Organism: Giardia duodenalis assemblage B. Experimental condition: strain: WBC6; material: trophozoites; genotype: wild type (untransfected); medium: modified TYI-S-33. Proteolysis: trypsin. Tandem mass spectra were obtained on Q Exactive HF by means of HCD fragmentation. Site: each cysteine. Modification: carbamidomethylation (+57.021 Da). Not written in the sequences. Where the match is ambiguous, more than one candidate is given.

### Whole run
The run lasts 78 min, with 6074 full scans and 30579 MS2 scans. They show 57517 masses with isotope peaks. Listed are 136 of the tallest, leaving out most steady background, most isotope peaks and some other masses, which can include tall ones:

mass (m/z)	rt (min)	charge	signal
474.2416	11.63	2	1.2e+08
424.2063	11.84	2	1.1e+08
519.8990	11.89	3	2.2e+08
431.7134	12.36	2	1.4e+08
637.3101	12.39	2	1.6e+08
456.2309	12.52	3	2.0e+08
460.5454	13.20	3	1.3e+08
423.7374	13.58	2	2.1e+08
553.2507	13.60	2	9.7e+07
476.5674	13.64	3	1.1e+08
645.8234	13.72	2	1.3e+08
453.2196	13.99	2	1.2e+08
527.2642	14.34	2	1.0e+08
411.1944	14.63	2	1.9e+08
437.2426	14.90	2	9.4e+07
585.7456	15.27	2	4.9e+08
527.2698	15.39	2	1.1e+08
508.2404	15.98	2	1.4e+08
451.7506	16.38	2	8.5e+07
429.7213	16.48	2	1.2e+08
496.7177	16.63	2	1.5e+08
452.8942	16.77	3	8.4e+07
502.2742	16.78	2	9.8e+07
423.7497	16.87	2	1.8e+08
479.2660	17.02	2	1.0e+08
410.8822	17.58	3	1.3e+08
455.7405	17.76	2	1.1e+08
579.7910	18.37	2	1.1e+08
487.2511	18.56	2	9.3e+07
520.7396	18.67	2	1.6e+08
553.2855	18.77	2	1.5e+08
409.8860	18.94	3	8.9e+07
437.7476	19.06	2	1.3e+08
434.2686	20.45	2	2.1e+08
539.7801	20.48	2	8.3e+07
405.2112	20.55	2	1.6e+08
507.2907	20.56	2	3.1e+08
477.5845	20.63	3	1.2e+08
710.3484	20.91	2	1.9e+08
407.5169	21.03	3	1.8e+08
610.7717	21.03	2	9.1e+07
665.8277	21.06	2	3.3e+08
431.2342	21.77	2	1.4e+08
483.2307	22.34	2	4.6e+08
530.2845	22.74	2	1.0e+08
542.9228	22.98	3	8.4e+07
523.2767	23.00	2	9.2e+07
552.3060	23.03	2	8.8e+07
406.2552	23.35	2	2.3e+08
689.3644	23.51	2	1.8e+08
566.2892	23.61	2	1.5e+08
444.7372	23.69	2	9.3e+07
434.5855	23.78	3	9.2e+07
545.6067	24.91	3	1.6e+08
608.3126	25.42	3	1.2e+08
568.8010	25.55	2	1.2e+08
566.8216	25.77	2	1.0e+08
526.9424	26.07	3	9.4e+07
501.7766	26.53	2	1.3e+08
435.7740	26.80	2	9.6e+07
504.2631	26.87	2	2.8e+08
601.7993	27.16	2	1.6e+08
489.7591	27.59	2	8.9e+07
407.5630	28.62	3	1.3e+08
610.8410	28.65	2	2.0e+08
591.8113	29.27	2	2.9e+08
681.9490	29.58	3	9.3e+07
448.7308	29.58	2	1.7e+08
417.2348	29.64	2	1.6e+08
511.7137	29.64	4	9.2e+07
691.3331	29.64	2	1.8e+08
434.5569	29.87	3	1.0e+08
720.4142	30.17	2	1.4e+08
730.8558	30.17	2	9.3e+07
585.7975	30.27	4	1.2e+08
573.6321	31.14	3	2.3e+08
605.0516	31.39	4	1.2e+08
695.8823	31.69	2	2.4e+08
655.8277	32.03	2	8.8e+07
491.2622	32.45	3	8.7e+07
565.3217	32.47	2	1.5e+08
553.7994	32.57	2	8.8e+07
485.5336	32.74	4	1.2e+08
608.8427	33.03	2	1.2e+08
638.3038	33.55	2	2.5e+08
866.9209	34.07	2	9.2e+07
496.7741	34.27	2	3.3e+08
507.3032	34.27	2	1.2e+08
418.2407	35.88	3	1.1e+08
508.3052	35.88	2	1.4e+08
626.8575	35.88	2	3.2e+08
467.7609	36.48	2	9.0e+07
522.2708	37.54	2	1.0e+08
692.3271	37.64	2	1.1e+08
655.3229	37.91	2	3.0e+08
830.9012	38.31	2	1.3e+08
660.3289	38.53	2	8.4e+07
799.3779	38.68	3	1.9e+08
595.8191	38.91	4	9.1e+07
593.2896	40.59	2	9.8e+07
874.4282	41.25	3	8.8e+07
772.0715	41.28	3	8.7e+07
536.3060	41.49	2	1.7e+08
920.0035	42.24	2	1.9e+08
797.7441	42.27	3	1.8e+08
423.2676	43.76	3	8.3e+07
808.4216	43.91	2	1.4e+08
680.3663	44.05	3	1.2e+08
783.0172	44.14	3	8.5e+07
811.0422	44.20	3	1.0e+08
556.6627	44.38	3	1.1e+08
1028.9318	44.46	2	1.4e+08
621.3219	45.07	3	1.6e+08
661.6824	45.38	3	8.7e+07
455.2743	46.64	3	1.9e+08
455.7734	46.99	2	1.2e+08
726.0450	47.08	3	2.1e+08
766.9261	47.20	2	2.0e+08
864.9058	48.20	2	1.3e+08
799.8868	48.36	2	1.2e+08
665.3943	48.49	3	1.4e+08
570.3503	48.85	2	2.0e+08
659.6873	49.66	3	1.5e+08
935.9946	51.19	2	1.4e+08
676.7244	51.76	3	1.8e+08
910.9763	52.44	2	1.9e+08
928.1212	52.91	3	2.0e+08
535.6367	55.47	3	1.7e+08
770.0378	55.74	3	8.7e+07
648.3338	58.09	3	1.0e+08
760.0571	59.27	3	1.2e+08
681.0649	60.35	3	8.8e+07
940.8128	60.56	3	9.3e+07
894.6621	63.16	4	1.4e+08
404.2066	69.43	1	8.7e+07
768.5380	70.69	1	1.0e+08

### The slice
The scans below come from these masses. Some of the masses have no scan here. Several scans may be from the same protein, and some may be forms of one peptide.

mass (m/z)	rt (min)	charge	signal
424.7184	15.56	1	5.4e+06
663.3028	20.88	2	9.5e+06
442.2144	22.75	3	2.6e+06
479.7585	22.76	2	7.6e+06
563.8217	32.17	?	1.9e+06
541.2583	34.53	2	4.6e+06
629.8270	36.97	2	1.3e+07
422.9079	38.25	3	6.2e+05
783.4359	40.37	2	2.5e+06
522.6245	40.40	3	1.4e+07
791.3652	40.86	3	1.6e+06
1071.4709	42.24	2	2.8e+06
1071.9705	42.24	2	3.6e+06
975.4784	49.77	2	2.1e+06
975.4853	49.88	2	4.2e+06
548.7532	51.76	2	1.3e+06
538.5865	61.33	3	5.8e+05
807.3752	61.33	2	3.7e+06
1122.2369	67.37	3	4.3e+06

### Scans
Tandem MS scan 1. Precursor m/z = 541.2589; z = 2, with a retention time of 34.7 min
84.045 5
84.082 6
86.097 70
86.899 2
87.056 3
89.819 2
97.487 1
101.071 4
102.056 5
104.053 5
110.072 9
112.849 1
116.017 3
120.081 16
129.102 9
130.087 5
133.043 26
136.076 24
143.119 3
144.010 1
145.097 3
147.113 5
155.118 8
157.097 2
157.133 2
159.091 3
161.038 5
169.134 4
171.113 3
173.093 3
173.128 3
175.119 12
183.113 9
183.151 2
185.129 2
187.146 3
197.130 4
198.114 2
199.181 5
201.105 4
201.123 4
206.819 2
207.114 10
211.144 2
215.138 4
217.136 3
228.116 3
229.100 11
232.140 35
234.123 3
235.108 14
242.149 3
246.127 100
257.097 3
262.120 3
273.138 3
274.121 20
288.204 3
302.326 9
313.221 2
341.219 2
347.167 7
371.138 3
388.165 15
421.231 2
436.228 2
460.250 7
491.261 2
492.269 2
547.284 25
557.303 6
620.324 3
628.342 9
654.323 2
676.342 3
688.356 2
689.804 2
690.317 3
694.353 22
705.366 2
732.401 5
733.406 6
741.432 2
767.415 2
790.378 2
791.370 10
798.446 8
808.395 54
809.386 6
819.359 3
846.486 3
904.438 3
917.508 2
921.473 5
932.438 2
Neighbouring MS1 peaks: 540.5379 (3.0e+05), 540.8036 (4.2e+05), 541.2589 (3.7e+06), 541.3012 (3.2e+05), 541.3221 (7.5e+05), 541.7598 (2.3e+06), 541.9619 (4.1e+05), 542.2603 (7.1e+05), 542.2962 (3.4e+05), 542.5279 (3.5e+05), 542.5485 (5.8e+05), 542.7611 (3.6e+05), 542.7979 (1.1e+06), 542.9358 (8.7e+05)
What it could be:
  CLNFSLDGR: very high
Fragment assignments:
* 86.097 = immonium L/I
* 87.056 = immonium N
* 120.081 = immonium F
* 133.043 = a1
* 173.128 = internal SL-CO
* 175.119 = y1
* 183.113 = internal SL-H2O
* 201.123 = internal SL
* 207.114 = internal FS-CO
* 232.140 = y2
* 234.123 = internal NF-CO
* 235.108 = internal FS
* 246.127 = a2
* 262.120 = internal NF
* 274.121 = b2
* 347.167 = y3
* 371.138 = b3-NH3
* 388.165 = b3
* 460.250 = y4
* 547.284 = y5
* 676.342 = y6-H2O
* 694.353 = y6
* 790.378 = y7-H2O
* 791.370 = y7-NH3
* 808.395 = y7
* 921.473 = y8

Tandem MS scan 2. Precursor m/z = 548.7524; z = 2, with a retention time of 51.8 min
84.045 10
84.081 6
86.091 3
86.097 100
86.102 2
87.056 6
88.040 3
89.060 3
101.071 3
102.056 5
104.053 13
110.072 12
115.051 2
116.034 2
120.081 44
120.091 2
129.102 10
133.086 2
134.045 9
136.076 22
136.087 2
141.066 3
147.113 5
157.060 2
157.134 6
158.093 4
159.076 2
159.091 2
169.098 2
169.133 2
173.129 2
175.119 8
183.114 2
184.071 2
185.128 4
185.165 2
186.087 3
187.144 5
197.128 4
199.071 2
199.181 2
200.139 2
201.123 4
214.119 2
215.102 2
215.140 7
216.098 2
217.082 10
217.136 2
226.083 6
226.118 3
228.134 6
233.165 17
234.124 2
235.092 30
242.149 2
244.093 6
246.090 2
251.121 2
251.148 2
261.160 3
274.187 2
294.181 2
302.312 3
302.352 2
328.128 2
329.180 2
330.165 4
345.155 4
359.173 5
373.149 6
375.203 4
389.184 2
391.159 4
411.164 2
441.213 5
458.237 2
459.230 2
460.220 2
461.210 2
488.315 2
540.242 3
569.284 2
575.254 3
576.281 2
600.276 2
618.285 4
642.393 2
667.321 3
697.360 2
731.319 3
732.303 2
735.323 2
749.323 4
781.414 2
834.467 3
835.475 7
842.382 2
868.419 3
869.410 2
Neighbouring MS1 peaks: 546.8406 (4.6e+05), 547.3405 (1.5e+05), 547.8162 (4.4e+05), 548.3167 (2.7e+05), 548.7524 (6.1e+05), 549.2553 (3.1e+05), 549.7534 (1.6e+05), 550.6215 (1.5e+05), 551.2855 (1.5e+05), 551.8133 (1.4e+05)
What it could be:
  ENFLNMLTD: very high
Fragment assignments:
* 84.045 = immonium E-H2O
* 86.097 = immonium L/I
* 87.056 = immonium N
* 88.040 = immonium D
* 102.056 = a1
* 104.053 = immonium M
* 116.034 = y1-H2O
* 120.081 = immonium F
* 134.045 = y1
* 187.144 = internal LT-CO
* 197.128 = internal LT-H2O
* 200.139 = internal LN-CO
* 215.140 = internal LT
* 216.098 = a2
* 217.082 = y2-H2O
* 226.083 = b2-H2O
* 228.134 = internal LN
* 233.165 = internal FL-CO
* 235.092 = y2
* 244.093 = b2
* 246.090 = internal NM
* 261.160 = internal FL
* 330.165 = y3-H2O
* 359.173 = internal LNM
* 373.149 = b3-H2O
* 375.203 = internal NFL
* 391.159 = b3
* 460.220 = internal NMLT
* 461.210 = y4-H2O
* 540.242 = prec-NH3++
* 575.254 = y5-H2O
* 600.276 = b5-H2O
* 618.285 = b5
* 731.319 = b6-H2O
* 732.303 = b6-NH3
* 749.323 = b6

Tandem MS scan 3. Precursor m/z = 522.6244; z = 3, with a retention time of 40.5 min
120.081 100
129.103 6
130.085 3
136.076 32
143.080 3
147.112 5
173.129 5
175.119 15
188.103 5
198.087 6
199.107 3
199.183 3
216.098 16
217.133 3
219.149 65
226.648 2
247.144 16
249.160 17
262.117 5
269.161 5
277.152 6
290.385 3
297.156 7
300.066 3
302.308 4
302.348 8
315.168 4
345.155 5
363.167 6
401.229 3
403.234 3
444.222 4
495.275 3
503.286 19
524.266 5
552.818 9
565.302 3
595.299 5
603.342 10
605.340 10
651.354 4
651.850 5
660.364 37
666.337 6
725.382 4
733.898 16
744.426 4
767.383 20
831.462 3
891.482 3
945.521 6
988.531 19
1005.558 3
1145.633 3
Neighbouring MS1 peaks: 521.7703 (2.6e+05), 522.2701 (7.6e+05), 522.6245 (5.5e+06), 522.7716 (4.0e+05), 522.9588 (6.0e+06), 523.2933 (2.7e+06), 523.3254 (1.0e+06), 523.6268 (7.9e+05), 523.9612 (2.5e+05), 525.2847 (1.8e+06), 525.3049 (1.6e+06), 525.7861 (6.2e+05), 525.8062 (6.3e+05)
What it could be:
  VFNTVPFRPLYGR: very high
Fragment assignments:
* 120.081 = immonium F
* 136.076 = immonium Y
* 175.119 = y1
* 188.103 = internal NT-CO
* 198.087 = internal NT-H2O
* 216.098 = internal NT
* 219.149 = a2
* 247.144 = b2
* 262.117 = internal FN
* 297.156 = internal NTV-H2O
* 315.168 = internal NTV
* 345.155 = internal FNT-H2O
* 363.167 = internal FNT
* 401.229 = internal PFR
* 444.222 = b4-H2O
* 503.286 = y8++
* 552.818 = y9++
* 603.342 = y10++
* 605.340 = y5
* 651.354 = y11-H2O++
* 651.850 = y11-NH3++
* 660.364 = y11++
* 725.382 = y12-NH3++
* 733.898 = y12++
* 891.482 = y7-NH3
* 988.531 = y8-NH3
* 1005.558 = y8
Another precursor seems to contribute: YLTAAAMFR (2+, m/z 522.27): y4 524.266, y5 595.299, y6 666.337, y7 767.383

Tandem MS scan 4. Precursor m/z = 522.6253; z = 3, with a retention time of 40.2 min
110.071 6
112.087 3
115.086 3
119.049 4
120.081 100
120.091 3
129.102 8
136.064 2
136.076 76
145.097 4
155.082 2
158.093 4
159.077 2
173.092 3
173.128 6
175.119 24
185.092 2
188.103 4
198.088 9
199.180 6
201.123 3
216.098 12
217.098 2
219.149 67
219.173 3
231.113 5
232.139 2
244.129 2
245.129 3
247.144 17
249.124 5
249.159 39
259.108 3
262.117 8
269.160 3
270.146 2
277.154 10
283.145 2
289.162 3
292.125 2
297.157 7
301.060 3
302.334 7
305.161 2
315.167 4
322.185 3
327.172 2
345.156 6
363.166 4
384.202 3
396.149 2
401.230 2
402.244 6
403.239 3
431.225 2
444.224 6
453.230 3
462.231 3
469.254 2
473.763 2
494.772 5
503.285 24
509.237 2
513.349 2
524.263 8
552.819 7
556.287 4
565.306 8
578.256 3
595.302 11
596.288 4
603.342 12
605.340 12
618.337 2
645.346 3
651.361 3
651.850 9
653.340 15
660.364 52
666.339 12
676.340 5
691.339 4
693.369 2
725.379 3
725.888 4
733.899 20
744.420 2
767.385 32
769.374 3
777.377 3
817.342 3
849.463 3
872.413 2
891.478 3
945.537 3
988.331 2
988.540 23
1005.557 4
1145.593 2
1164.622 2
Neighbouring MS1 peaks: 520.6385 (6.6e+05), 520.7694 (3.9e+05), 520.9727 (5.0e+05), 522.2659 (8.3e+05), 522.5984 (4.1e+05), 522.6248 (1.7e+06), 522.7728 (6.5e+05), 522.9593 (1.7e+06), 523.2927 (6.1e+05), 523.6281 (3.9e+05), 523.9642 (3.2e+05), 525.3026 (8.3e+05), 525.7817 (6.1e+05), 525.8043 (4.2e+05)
Same precursor as scan 3 and at about the same time. Recurring here: scan 3's y1, y5, y8, y8++, y9++, y10++, y11++ and y12++.
What it could be:
  VFNTVPFRPLYGR: very high
Fragment assignments:
* 112.087 = immonium R-NH3
* 120.081 = immonium F
* 136.076 = immonium Y
* 158.093 = y1-NH3
* 173.128 = internal TV-CO
* 175.119 = y1
* 188.103 = internal NT-CO
* 198.088 = internal NT-H2O
* 201.123 = internal TV
* 216.098 = internal NT
* 219.149 = a2
* 232.139 = y2
* 245.129 = internal PF
* 247.144 = b2
* 262.117 = internal FN
* 297.157 = internal NTV-H2O
* 315.167 = internal NTV
* 345.156 = internal FNT-H2O
* 363.166 = internal FNT
* 401.230 = internal PFR
* 431.225 = internal PLYG
* 444.224 = b4-H2O
* 462.231 = b4
* 494.772 = y8-NH3++
* 503.285 = y8++
* 552.819 = y9++
* 603.342 = y10++
* 605.340 = y5
* 651.361 = y11-H2O++
* 651.850 = y11-NH3++
* 660.364 = y11++
* 725.379 = y12-NH3++
* 733.899 = y12++
* 744.420 = y6-NH3
* 891.478 = y7-NH3
* 988.540 = y8-NH3
* 1005.557 = y8
Another precursor seems to contribute: YLTAAAMFR (2+, m/z 522.27): b2 277.154, y2 322.185, y3 453.230, y4 524.263, y5 595.302, y6 666.339, y7 767.385

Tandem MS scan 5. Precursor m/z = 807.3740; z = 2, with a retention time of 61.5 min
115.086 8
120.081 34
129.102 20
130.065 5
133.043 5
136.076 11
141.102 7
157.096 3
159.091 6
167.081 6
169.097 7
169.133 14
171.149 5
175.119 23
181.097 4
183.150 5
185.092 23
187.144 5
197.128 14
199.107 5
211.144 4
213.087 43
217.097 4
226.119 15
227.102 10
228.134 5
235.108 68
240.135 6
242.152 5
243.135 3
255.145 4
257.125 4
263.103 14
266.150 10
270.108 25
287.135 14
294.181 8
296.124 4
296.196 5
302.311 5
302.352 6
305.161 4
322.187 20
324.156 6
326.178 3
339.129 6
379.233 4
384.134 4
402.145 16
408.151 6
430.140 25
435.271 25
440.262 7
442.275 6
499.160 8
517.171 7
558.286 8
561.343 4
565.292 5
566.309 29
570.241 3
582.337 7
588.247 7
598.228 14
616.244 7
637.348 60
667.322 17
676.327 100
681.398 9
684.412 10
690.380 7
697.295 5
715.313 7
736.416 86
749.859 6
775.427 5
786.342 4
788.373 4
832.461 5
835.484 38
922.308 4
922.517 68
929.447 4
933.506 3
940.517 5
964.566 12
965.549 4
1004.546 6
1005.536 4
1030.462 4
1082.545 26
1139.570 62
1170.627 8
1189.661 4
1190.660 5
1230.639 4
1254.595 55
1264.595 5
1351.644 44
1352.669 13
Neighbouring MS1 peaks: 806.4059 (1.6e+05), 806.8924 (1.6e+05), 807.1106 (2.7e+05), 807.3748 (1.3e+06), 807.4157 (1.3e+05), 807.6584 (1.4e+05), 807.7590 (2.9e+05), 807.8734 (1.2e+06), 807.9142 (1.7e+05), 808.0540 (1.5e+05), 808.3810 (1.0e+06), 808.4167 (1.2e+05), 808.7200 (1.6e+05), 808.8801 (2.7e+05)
What it could be:
  DFPDGCSVVAMLFR: very high
Fragment assignments:
* 120.081 = immonium F
* 133.043 = immonium C(cam)
* 175.119 = y1
* 185.092 = internal PD-CO
* 213.087 = internal PD
* 235.108 = a2
* 263.103 = b2
* 270.108 = internal PDG
* 305.161 = y2-NH3
* 322.187 = y2
* 430.140 = internal PDGC
* 435.271 = y3
* 517.171 = internal PDGCS
* 566.309 = y4
* 637.348 = y5
* 667.322 = y12-H2O++
* 676.327 = y12++
* 736.416 = y6
* 749.859 = y13++
* 835.484 = y7
* 922.517 = y8
* 1082.545 = y9
* 1139.570 = y10
* 1254.595 = y11
* 1351.644 = y12

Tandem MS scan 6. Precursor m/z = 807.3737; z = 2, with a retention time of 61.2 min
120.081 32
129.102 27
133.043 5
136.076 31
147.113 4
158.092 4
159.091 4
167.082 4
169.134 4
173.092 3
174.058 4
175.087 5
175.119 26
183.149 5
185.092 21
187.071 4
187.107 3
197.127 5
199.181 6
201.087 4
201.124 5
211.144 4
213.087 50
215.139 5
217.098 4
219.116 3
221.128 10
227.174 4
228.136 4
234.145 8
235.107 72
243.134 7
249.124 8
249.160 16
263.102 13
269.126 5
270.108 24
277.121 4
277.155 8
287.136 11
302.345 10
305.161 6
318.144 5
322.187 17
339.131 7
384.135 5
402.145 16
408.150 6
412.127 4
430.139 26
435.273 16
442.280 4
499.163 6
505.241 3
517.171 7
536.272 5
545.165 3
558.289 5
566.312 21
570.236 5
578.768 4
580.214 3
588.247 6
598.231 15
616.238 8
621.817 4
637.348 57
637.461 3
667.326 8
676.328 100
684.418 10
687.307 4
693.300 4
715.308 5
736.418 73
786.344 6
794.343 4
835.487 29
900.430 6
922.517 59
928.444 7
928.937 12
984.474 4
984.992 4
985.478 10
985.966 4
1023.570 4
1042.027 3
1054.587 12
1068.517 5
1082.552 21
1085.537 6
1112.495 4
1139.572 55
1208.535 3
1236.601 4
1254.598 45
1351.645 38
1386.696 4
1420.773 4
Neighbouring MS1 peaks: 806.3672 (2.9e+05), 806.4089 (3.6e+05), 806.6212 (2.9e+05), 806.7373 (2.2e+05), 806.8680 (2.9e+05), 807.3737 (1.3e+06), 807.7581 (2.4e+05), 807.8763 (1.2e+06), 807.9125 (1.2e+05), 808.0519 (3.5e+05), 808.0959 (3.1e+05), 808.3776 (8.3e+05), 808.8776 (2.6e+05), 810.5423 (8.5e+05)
The same precursor as scan 5 and at about the same time. The peaks in common include that scan's y6, y7, y8, y9, y10, y11, y12 and y12++.
What it could be:
  DFPDGCSVVAMLFR: very high
Fragment assignments:
* 120.081 = immonium F
* 133.043 = immonium C(cam)
* 158.092 = y1-NH3
* 175.119 = y1
* 185.092 = internal PD-CO
* 187.107 = internal SV
* 213.087 = internal PD
* 235.107 = a2
* 263.102 = b2
* 270.108 = internal PDG
* 305.161 = y2-NH3
* 322.187 = y2
* 430.139 = internal PDGC
* 435.273 = y3
* 517.171 = internal PDGCS
* 566.312 = y4
* 616.238 = internal PDGCSV
* 637.348 = y5
* 667.326 = y12-H2O++
* 676.328 = y12++
* 736.418 = y6
* 835.487 = y7
* 922.517 = y8
* 1082.552 = y9
* 1139.572 = y10
* 1254.598 = y11
* 1351.645 = y12

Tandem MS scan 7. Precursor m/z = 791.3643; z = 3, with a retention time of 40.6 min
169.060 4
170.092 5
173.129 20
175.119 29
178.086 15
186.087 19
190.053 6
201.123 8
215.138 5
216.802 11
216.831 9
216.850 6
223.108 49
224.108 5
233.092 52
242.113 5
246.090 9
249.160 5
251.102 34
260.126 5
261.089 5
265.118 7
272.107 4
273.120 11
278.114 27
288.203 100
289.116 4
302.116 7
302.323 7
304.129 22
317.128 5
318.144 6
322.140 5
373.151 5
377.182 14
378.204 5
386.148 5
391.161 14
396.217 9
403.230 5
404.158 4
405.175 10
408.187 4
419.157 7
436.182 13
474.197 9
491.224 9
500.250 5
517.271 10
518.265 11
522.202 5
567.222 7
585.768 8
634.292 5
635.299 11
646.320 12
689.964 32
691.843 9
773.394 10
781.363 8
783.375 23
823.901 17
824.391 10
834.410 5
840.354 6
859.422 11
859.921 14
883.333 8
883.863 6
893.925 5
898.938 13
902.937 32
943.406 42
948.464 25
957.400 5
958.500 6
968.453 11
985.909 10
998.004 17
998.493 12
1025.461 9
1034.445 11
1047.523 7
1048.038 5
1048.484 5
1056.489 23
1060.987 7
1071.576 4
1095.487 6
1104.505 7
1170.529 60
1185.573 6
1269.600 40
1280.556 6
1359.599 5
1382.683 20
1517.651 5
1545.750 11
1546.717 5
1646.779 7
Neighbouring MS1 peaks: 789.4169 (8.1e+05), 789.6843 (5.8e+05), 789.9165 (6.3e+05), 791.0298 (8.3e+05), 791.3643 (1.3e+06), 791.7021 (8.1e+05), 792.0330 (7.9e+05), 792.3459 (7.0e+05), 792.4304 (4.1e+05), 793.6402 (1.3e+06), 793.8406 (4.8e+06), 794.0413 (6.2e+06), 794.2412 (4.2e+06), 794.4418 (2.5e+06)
What it could be:
  YSANMSATYLVNICHENDIR as its M+1 isotope: very high
Fragment assignments:
* 175.119 = y1
* 186.087 = internal AN
* 223.108 = a2
* 233.092 = b2-H2O
* 242.113 = internal SAT-H2O
* 246.090 = internal NM
* 251.102 = b2
* 260.126 = internal SAT
* 265.118 = internal TY
* 273.120 = internal SAN
* 288.203 = y2
* 304.129 = b3-H2O
* 317.128 = internal ANM
* 322.140 = b3
* 378.204 = internal TYL
* 403.230 = y3
* 404.158 = internal SANM
* 408.187 = a4
* 419.157 = b4-NH3
* 436.182 = b4
* 500.250 = y4-NH3
* 517.271 = y4
* 567.222 = b5
* 585.768 = y9++
* 635.299 = y10++
* 646.320 = y5
* 691.843 = y11++
* 783.375 = y6
* 823.901 = y13++
* 859.422 = y14++
* 859.921 = y14++ M+1
* 893.925 = y15-H2O++
* 902.937 = y15++
* 943.406 = y7
* 968.453 = y16++
* 1056.489 = y8
* 1060.987 = y18++
* 1104.505 = y19++
* 1170.529 = y9
* 1269.600 = y10
* 1382.683 = y11
* 1545.750 = y12
* 1646.779 = y13

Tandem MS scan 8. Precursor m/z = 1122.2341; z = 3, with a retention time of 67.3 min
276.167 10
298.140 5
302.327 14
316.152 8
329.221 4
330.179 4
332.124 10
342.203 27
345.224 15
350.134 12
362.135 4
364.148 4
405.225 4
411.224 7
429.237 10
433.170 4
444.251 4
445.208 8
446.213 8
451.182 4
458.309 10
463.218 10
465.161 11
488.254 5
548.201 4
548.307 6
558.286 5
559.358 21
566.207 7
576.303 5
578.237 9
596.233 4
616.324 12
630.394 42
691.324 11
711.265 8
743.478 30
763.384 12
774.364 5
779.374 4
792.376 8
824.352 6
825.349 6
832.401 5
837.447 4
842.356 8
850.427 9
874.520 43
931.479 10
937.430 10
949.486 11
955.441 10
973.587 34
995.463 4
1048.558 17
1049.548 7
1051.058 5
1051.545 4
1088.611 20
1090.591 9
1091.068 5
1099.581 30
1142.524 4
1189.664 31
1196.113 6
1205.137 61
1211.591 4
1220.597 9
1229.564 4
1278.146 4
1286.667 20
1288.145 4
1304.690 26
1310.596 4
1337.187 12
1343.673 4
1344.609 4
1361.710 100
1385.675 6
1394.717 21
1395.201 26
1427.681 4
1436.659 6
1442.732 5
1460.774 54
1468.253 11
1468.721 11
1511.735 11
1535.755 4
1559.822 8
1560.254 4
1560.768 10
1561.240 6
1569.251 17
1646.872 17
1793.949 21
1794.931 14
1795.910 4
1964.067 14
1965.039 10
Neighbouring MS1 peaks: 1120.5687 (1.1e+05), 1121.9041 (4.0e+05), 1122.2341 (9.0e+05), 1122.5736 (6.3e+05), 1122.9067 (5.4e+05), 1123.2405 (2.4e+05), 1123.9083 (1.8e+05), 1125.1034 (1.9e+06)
What it could be:
  LLDSFDTYPNPHGIFSVVGDTDVMIATLGLR as its M+1 isotope: very high
Fragment assignments:
* 298.140 = internal LDS-H2O
* 316.152 = internal LDS
* 332.124 = internal DSF-H2O
* 342.203 = b3
* 345.224 = y3
* 350.134 = internal DSF
* 364.148 = internal FDT
* 405.225 = internal PHGI
* 411.224 = b4-H2O
* 429.237 = b4
* 446.213 = internal PNPH
* 451.182 = internal SFDT
* 458.309 = y4
* 463.218 = internal LDSF
* 465.161 = internal DSFD
* 548.307 = a5
* 558.286 = b5-H2O
* 559.358 = y5
* 576.303 = b5
* 616.324 = internal PNPHGI
* 630.394 = y6
* 691.324 = b6
* 743.478 = y7
* 774.364 = b7-H2O
* 792.376 = b7
* 874.520 = y8
* 937.430 = b8-H2O
* 955.441 = b8
* 973.587 = y9
* 1051.058 = y20++
* 1088.611 = y10
* 1090.591 = y21-H2O++
* 1091.068 = y21-NH3++
* 1099.581 = y21++
* 1189.664 = y11
* 1196.113 = y23-H2O++
* 1205.137 = y23++
* 1278.146 = y24-NH3++
* 1286.667 = y24++
* 1304.690 = y12
* 1337.187 = y25++
* 1361.710 = y13
* 1394.717 = y26++
* 1460.774 = y14
* 1468.253 = y27++
* 1511.735 = y28++
* 1560.254 = y29-H2O++
* 1560.768 = y29-NH3++
* 1569.251 = y29++
* 1646.872 = y16
* 1793.949 = y17
* 1964.067 = y19

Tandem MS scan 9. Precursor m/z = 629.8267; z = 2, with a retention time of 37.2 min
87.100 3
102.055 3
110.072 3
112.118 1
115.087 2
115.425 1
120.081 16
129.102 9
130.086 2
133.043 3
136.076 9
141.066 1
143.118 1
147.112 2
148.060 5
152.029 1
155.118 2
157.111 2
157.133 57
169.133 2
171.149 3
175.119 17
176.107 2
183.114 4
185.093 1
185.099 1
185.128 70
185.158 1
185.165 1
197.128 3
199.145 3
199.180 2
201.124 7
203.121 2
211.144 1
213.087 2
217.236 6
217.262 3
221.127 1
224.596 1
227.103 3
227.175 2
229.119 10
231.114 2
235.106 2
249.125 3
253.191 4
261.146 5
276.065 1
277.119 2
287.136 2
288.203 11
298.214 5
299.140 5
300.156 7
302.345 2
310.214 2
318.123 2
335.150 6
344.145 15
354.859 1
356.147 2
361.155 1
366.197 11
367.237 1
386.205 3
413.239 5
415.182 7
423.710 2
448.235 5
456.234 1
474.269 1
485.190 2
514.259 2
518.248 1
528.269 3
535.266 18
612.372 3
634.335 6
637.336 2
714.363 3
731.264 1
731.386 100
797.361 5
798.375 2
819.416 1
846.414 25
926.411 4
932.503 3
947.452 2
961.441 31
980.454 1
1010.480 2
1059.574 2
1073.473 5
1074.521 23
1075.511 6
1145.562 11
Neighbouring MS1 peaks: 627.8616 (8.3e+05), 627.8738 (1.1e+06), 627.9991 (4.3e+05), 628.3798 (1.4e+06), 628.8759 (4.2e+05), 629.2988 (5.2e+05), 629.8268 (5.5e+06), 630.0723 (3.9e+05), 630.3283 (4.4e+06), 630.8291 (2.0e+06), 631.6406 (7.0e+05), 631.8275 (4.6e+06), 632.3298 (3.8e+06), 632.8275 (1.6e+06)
What it could be:
  IALDDPVSLCR: very high
Fragment assignments:
* 133.043 = immonium C(cam)
* 157.133 = a2
* 169.133 = internal PV-CO
* 175.119 = y1
* 183.114 = internal SL-H2O
* 185.093 = internal DP-CO
* 185.128 = b2
* 197.128 = internal PV
* 201.124 = internal SL
* 213.087 = internal DP
* 229.119 = internal LD
* 298.214 = b3
* 300.156 = internal ALD
* 318.123 = y2-NH3
* 335.150 = y2
* 344.145 = internal LDD
* 361.155 = internal SLC
* 366.197 = y6++
* 413.239 = b4
* 415.182 = internal ALDD
* 423.710 = y7++
* 448.235 = y3
* 528.269 = b5
* 535.266 = y4
* 634.335 = y5
* 714.363 = y6-NH3
* 731.386 = y6
* 846.414 = y7
* 961.441 = y8
* 1074.521 = y9
* 1145.562 = y10

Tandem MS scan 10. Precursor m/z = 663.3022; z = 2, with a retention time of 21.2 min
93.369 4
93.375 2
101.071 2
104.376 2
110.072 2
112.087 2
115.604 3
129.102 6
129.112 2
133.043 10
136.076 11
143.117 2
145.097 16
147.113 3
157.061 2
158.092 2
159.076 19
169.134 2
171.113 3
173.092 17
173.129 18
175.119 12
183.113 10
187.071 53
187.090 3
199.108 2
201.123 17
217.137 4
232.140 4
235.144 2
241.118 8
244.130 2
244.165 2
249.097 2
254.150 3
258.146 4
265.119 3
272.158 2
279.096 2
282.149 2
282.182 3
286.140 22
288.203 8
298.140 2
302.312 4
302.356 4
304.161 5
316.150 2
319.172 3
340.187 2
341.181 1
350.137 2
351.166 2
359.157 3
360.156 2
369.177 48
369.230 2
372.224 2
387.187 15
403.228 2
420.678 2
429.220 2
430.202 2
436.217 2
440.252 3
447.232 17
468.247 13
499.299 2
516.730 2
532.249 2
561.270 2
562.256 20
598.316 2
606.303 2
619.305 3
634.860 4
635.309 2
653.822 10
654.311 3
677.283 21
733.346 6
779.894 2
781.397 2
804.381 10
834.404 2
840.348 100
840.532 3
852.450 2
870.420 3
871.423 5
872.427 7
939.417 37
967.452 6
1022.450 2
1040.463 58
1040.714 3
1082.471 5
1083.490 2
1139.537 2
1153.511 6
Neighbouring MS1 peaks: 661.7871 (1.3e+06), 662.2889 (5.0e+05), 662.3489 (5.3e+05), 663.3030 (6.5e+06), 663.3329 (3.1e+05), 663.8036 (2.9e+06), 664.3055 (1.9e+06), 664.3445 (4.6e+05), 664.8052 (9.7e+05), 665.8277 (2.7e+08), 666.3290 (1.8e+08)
What it could be:
  DAVTVYDDQSGR: very high
Fragment assignments:
* 101.071 = immonium Q
* 112.087 = immonium R-NH3
* 129.112 = immonium R
* 136.076 = immonium Y
* 143.117 = internal AV-CO
* 158.092 = y1-NH3
* 159.076 = a2
* 171.113 = internal AV
* 173.129 = internal VT-CO
* 175.119 = y1
* 183.113 = internal VT-H2O
* 187.071 = b2
* 201.123 = internal VT
* 232.140 = y2
* 254.150 = internal AVT-H2O
* 258.146 = a3
* 272.158 = internal AVT
* 279.096 = internal YD
* 286.140 = b3
* 319.172 = y3
* 369.177 = b4-H2O
* 387.187 = b4
* 420.678 = y7++
* 429.220 = y4-H2O
* 430.202 = y4-NH3
* 447.232 = y4
* 468.247 = b5-H2O
* 561.270 = y10-H2O++
* 562.256 = y5
* 677.283 = y6
* 840.348 = y7
* 939.417 = y8
* 1022.450 = y9-H2O
* 1040.463 = y9
* 1139.537 = y10

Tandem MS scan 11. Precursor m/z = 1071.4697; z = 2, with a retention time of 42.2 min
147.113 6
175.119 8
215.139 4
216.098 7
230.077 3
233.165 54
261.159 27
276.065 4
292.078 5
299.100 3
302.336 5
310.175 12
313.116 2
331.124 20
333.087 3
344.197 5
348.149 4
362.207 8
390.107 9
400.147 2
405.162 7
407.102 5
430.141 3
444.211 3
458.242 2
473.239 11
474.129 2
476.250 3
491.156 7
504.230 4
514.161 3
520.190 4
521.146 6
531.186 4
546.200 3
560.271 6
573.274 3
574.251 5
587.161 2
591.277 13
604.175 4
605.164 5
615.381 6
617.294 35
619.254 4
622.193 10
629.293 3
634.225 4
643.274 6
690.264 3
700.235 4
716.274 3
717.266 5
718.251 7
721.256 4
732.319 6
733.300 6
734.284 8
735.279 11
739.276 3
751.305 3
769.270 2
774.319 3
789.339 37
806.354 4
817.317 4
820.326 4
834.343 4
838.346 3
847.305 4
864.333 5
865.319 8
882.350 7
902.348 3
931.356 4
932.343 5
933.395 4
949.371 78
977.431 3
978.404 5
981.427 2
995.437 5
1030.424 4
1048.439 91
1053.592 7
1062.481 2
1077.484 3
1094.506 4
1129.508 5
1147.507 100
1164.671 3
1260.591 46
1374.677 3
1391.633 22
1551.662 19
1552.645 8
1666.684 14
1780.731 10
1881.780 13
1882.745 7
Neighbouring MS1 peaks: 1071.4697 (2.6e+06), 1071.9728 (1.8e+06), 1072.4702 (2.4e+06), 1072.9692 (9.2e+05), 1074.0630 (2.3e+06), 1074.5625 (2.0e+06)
What it could be:
  FITNDCMIVVCGDGSYYK: very high
Fragment assignments:
* 147.113 = y1
* 215.139 = internal IT
* 216.098 = internal TN
* 230.077 = internal ND
* 233.165 = a2
* 261.159 = b2
* 276.065 = internal DC
* 292.078 = internal CM
* 310.175 = y2
* 313.116 = internal TND-H2O
* 331.124 = internal TND
* 333.087 = internal CGD
* 344.197 = b3-H2O
* 362.207 = b3
* 390.107 = internal NDC
* 405.162 = internal CMI
* 407.102 = internal DCM
* 444.211 = internal ITND
* 458.242 = b4-H2O
* 473.239 = y3
* 476.250 = b4
* 491.156 = internal TNDC
* 504.230 = internal CMIV
* 520.190 = internal DCMI
* 521.146 = internal NDCM
* 560.271 = y4
* 574.251 = y10++
* 591.277 = b5
* 617.294 = y5
* 732.319 = y6
* 733.300 = b6-H2O
* 734.284 = b6-NH3
* 751.305 = b6
* 789.339 = y7
* 864.333 = b7-H2O
* 865.319 = b7-NH3
* 882.350 = b7
* 931.356 = y8-H2O
* 932.343 = y8-NH3
* 949.371 = y8
* 978.404 = b8-NH3
* 995.437 = b8
* 1030.424 = y9-H2O
* 1048.439 = y9
* 1094.506 = b9
* 1147.507 = y10
* 1260.591 = y11
* 1391.633 = y12
* 1551.662 = y13
* 1666.684 = y14
* 1780.731 = y15
* 1881.780 = y16

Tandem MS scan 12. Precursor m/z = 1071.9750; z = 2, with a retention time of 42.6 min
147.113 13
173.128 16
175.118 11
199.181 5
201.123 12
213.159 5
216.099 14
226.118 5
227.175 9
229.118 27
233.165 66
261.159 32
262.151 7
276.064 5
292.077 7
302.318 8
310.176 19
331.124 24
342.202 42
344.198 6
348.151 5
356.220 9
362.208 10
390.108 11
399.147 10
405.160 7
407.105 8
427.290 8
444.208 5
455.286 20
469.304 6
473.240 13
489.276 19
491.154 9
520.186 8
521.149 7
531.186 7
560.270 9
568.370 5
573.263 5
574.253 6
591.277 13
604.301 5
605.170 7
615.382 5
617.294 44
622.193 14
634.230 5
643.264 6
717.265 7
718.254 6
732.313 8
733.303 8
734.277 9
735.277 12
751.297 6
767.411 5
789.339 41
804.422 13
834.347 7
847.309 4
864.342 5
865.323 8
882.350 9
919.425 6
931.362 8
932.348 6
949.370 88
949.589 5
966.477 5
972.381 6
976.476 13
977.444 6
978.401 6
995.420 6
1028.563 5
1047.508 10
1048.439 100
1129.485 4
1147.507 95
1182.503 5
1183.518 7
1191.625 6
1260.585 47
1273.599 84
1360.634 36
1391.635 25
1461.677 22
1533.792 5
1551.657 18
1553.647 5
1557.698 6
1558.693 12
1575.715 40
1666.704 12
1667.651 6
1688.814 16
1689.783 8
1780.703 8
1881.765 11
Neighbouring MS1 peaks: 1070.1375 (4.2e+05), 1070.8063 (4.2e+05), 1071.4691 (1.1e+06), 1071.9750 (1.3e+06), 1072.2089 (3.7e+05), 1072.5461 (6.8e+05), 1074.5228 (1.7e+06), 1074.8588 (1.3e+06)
What it could be:
  FITNDCMIVVCGDGSYYK as its M+1 isotope: very high
Fragment assignments:
* 147.113 = y1
* 213.159 = internal IV
* 216.099 = internal TN
* 233.165 = a2
* 261.159 = b2
* 276.064 = internal DC
* 292.077 = internal CM
* 310.176 = y2
* 331.124 = internal TND
* 344.198 = b3-H2O
* 362.208 = b3
* 390.108 = internal NDC
* 405.160 = internal CMI
* 407.105 = internal DCM
* 444.208 = internal ITND
* 473.240 = y3
* 491.154 = internal TNDC
* 520.186 = internal DCMI
* 521.149 = internal NDCM
* 560.270 = y4
* 573.263 = b5-H2O
* 574.253 = y10++
* 591.277 = b5
* 617.294 = y5
* 732.313 = y6
* 733.303 = b6-H2O
* 734.277 = b6-NH3
* 735.277 = b6-NH3 M+1
* 751.297 = b6
* 789.339 = y7
* 864.342 = b7-H2O
* 865.323 = b7-NH3
* 882.350 = b7
* 931.362 = y8-H2O
* 932.348 = y8-NH3
* 949.370 = y8
* 978.401 = b8-NH3
* 995.420 = b8
* 1048.439 = y9
* 1129.485 = y10-H2O
* 1147.507 = y10
* 1260.585 = y11
* 1391.635 = y12
* 1551.657 = y13
* 1666.704 = y14
* 1780.703 = y15
* 1881.765 = y16

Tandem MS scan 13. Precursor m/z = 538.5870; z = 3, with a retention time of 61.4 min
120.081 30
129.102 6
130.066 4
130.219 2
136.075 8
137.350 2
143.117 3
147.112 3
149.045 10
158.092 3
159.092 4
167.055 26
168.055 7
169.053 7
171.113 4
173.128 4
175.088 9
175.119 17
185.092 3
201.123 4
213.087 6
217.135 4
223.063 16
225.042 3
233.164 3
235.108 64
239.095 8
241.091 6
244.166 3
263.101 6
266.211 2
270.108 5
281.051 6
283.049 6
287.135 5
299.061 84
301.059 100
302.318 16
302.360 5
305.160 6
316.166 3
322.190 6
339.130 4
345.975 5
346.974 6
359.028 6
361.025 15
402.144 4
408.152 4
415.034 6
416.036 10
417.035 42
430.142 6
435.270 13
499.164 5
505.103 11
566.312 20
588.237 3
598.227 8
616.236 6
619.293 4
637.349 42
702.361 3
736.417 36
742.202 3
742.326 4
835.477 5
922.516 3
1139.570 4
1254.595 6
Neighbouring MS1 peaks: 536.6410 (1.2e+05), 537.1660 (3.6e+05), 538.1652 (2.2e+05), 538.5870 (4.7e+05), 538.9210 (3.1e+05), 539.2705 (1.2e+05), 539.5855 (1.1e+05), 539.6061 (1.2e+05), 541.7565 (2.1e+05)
Same neutral mass as scan 5, at another charge and at about the same time. Recurring here: scan 5's y3, y4, y5, y6, y7, y8, y10 and y11.
What it could be:
  DFPDGCSVVAMLFR: very high
Fragment assignments:
* 120.081 = immonium F
* 158.092 = y1-NH3
* 175.119 = y1
* 235.108 = a2
* 263.101 = b2
* 270.108 = internal PDG
* 305.160 = y2-NH3
* 316.166 = internal AML
* 322.190 = y2
* 430.142 = internal PDGC
* 435.270 = y3
* 566.312 = y4
* 616.236 = internal PDGCSV
* 619.293 = y11-NH3++
* 637.349 = y5
* 736.417 = y6
* 835.477 = y7
* 922.516 = y8
* 1139.570 = y10
* 1254.595 = y11

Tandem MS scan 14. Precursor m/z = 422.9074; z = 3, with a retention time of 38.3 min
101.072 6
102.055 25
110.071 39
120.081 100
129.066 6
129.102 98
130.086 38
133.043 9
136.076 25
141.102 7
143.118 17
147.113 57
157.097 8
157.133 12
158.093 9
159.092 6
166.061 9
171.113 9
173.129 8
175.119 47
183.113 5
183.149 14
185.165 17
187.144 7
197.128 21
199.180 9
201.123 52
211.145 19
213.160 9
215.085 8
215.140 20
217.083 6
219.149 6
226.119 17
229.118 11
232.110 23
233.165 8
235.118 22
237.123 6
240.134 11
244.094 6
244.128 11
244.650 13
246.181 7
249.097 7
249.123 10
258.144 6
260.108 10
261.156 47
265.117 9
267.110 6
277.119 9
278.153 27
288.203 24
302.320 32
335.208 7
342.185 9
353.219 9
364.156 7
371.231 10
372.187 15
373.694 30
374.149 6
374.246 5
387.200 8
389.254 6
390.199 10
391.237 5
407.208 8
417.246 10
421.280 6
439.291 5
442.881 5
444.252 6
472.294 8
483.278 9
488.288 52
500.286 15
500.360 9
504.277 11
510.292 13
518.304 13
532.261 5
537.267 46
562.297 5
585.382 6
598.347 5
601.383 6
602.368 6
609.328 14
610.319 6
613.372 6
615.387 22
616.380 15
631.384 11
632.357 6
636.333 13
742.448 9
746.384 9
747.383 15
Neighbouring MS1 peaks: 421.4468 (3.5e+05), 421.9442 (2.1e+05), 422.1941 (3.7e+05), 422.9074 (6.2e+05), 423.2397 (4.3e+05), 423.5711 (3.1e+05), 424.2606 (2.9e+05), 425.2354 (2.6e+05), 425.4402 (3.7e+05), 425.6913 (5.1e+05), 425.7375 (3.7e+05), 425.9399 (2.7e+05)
What it could be:
  EKIFIVFENK: very high
Fragment assignments:
* 102.055 = a1
* 120.081 = immonium F
* 129.102 = y1-H2O
* 130.086 = y1-NH3
* 147.113 = y1
* 240.134 = b2-H2O
* 244.128 = y2-NH3
* 258.144 = b2
* 261.156 = y2
* 353.219 = b3-H2O
* 371.231 = b3
* 372.187 = y3-H2O
* 374.246 = internal IFI
* 389.254 = internal KIF
* 390.199 = y3
* 500.286 = b4-H2O
* 518.304 = b4
* 537.267 = y4
* 613.372 = b5-H2O
* 631.384 = b5
* 636.333 = y5

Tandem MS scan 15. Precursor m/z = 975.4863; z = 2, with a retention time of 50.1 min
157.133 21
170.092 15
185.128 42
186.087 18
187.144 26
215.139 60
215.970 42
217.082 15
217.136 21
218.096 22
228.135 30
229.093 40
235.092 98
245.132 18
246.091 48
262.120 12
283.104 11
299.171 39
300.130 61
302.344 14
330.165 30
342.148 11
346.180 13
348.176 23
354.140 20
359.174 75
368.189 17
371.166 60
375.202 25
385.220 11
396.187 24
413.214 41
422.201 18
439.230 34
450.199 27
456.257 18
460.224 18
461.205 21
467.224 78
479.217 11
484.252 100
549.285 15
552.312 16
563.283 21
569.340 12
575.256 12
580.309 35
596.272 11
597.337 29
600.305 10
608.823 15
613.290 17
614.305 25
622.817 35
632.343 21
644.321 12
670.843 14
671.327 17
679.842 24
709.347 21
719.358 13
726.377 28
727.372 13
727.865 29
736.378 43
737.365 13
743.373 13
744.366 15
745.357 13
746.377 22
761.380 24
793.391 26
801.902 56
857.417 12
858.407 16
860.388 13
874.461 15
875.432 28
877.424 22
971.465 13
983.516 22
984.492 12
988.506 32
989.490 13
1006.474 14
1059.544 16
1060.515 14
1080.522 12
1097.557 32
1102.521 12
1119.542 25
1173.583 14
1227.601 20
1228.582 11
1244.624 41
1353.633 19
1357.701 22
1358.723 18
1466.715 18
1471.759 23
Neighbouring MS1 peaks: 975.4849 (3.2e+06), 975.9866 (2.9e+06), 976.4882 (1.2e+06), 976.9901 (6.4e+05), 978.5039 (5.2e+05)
Compared with scan 2, the neutral mass is about 853.47 Da heavier. The peaks in common include scan 2's y2. Moved by the same mass: scan 2's b2 to 1097.557 (b10 here), b3 to 1244.624 (b11 here), b5 to 1471.759 (b13 here).
What it could be:
  IANNAIEKENFLNMLTD: very high
Fragment assignments:
* 157.133 = a2
* 185.128 = b2
* 186.087 = internal AN
* 187.144 = internal LT-CO
* 215.139 = internal LT
* 217.082 = y2-H2O
* 217.136 = internal ML-CO
* 218.096 = internal NM-CO
* 228.135 = internal LN
* 229.093 = internal NN
* 235.092 = y2
* 245.132 = internal ML
* 246.091 = internal NM
* 262.120 = internal NF
* 299.171 = b3
* 300.130 = internal ANN
* 330.165 = y3-H2O
* 346.180 = internal MLT
* 348.176 = y3
* 359.174 = internal LNM
* 371.166 = internal ANNA
* 375.202 = internal NFL
* 385.220 = a4
* 396.187 = b4-NH3
* 413.214 = b4
* 456.257 = a5
* 460.224 = internal NMLT
* 461.205 = y4-H2O
* 467.224 = b5-NH3
* 479.217 = y4
* 484.252 = b5
* 549.285 = b10++
* 569.340 = a6
* 580.309 = b6-NH3
* 597.337 = b6
* 614.305 = b11-NH3++
* 622.817 = b11++
* 670.843 = b12-NH3++
* 709.347 = b7-NH3
* 726.377 = b7
* 727.372 = b13-H2O++
* 727.865 = b13-NH3++
* 736.378 = b13++
* 793.391 = b14-NH3++
* 801.902 = b14++
* 983.516 = b9
* 1080.522 = b10-NH3
* 1097.557 = b10
* 1227.601 = b11-NH3
* 1244.624 = b11
* 1353.633 = y11
* 1357.701 = b12
* 1466.715 = y12
* 1471.759 = b13

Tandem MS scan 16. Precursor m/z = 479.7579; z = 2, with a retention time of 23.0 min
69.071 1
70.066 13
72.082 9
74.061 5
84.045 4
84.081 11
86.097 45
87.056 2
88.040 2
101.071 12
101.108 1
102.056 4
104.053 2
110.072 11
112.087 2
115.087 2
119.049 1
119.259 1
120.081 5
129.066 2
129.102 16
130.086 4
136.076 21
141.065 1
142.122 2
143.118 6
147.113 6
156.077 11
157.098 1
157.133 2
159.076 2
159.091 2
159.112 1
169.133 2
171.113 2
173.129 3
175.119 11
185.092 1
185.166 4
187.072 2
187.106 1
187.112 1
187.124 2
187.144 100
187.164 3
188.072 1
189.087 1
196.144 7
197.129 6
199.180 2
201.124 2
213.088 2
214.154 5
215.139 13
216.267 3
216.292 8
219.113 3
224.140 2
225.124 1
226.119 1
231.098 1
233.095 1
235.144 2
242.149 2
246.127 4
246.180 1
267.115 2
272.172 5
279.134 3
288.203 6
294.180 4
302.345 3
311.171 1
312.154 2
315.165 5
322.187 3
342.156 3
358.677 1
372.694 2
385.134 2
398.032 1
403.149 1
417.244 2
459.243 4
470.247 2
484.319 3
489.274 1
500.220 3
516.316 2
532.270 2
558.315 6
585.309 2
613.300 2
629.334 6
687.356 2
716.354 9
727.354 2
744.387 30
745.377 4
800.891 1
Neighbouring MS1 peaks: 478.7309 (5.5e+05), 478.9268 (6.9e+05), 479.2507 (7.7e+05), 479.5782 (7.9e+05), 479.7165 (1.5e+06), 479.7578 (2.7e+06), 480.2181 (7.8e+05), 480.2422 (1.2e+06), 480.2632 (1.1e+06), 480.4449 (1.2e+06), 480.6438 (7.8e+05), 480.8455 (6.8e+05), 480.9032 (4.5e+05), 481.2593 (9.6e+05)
What it could be:
  TIGEVHFR: very high
Fragment assignments:
* 72.082 = immonium V
* 74.061 = a1
* 84.045 = immonium E-H2O
* 86.097 = immonium L/I
* 102.056 = immonium E
* 110.072 = immonium H
* 112.087 = immonium R-NH3
* 120.081 = immonium F
* 143.118 = internal IG-CO
* 159.076 = internal GE-CO
* 171.113 = internal IG
* 175.119 = y1
* 187.072 = internal GE
* 187.144 = a2
* 197.129 = b2-H2O
* 215.139 = b2
* 322.187 = y2
* 372.694 = y6++
* 459.243 = y3
* 558.315 = y4
* 687.356 = y5
* 727.354 = y6-NH3
* 744.387 = y6

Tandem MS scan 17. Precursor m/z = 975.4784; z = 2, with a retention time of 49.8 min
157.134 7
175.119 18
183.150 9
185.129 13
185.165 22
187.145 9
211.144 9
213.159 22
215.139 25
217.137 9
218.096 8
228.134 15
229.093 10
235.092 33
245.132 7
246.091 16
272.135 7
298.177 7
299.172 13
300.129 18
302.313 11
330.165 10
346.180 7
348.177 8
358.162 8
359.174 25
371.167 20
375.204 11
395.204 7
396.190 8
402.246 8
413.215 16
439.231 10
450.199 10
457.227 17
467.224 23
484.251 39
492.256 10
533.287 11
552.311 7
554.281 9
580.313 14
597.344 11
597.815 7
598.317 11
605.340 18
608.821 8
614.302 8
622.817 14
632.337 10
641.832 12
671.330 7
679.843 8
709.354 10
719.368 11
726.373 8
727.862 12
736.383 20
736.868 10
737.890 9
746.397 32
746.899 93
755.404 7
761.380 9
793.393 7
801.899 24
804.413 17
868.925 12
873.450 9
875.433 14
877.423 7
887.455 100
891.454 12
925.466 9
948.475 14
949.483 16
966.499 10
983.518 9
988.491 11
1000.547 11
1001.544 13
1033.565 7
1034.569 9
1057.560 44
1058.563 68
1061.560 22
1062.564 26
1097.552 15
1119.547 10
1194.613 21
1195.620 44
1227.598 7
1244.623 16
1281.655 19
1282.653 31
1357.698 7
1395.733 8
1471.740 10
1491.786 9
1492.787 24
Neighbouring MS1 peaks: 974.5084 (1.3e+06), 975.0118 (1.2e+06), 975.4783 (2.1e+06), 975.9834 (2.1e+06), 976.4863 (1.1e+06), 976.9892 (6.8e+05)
Same precursor as scan 15 and at about the same time. The peaks in common include that scan's b11, b11++, b12, b13, b13++, b14++, y2 and y3.
What it could be:
  IANNAIEKENFLNMLTD: high
Fragment assignments:
* 157.134 = a2
* 185.129 = b2
* 235.092 = y2
* 299.172 = b3
* 300.129 = internal ANN
* 330.165 = y3-H2O
* 346.180 = internal MLT
* 348.177 = y3
* 359.174 = internal LNM
* 371.167 = internal ANNA
* 375.204 = internal NFL
* 395.204 = b4-H2O
* 396.190 = b4-NH3
* 413.215 = b4
* 467.224 = b5-NH3
* 484.251 = b5
* 492.256 = b9++
* 580.313 = b6-NH3
* 597.344 = b6
* 614.302 = b11-NH3++
* 622.817 = b11++
* 709.354 = b7-NH3
* 726.373 = b7
* 727.862 = b13-NH3++
* 736.383 = b13++
* 793.393 = b14-NH3++
* 801.899 = b14++
* 966.499 = prec-H2O++
* 983.518 = b9
* 1097.552 = b10
* 1227.598 = b11-NH3
* 1244.623 = b11
* 1357.698 = b12
* 1471.740 = b13

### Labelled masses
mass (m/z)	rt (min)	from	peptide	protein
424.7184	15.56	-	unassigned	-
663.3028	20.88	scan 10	DAVTVYDDQSGR	WD-40 repeat protein family (A0A132NVU3)
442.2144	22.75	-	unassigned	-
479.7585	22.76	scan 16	TIGEVHFR	WD-40 repeat protein family (A0A132NVU3)
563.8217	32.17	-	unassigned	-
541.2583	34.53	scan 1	CLNFSLDGR	WD-40 repeat protein family (A0A132NVU3)
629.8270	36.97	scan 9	IALDDPVSLCR	WD-40 repeat protein family (A0A132NVU3)
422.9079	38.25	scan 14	EKIFIVFENK	WD-40 repeat protein family (A0A132NVU3)
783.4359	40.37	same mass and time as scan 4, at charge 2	VFNTVPFRPLYGR	WD-40 repeat protein family (A0A132NVU3)
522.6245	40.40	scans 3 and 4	VFNTVPFRPLYGR	WD-40 repeat protein family (A0A132NVU3)
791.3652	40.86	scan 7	YSANMSATYLVNICHENDIR as its M+1 isotope	WD-40 repeat protein family (A0A132NVU3)
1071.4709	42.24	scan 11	FITNDCMIVVCGDGSYYK	WD-40 repeat protein family (A0A132NVU3)
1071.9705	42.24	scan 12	FITNDCMIVVCGDGSYYK as its M+1 isotope	WD-40 repeat protein family (A0A132NVU3)
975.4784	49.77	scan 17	IANNAIEKENFLNMLTD	WD-40 repeat protein family (A0A132NVU3)
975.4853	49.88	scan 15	IANNAIEKENFLNMLTD	WD-40 repeat protein family (A0A132NVU3)
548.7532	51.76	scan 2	ENFLNMLTD	WD-40 repeat protein family (A0A132NVU3)
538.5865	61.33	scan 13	DFPDGCSVVAMLFR	WD-40 repeat protein family (A0A132NVU3)
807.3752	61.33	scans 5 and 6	DFPDGCSVVAMLFR	WD-40 repeat protein family (A0A132NVU3)
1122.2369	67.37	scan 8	LLDSFDTYPNPHGIFSVVGDTDVMIATLGLR as its M+1 isotope	WD-40 repeat protein family (A0A132NVU3)

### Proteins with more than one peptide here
- Scans 1, 2, 3, 4, 5, 6, 7, 8, 9, 10, 11, 12, 13, 14, 15, 16 and 17: 12 peptides of WD-40 repeat protein family (QR46_1815, A0A132NVU3). These scans cover residues 55-81, 99-118, 129-138, 149-179, 188-216, 318-346 and 349-365 of its 365 residues.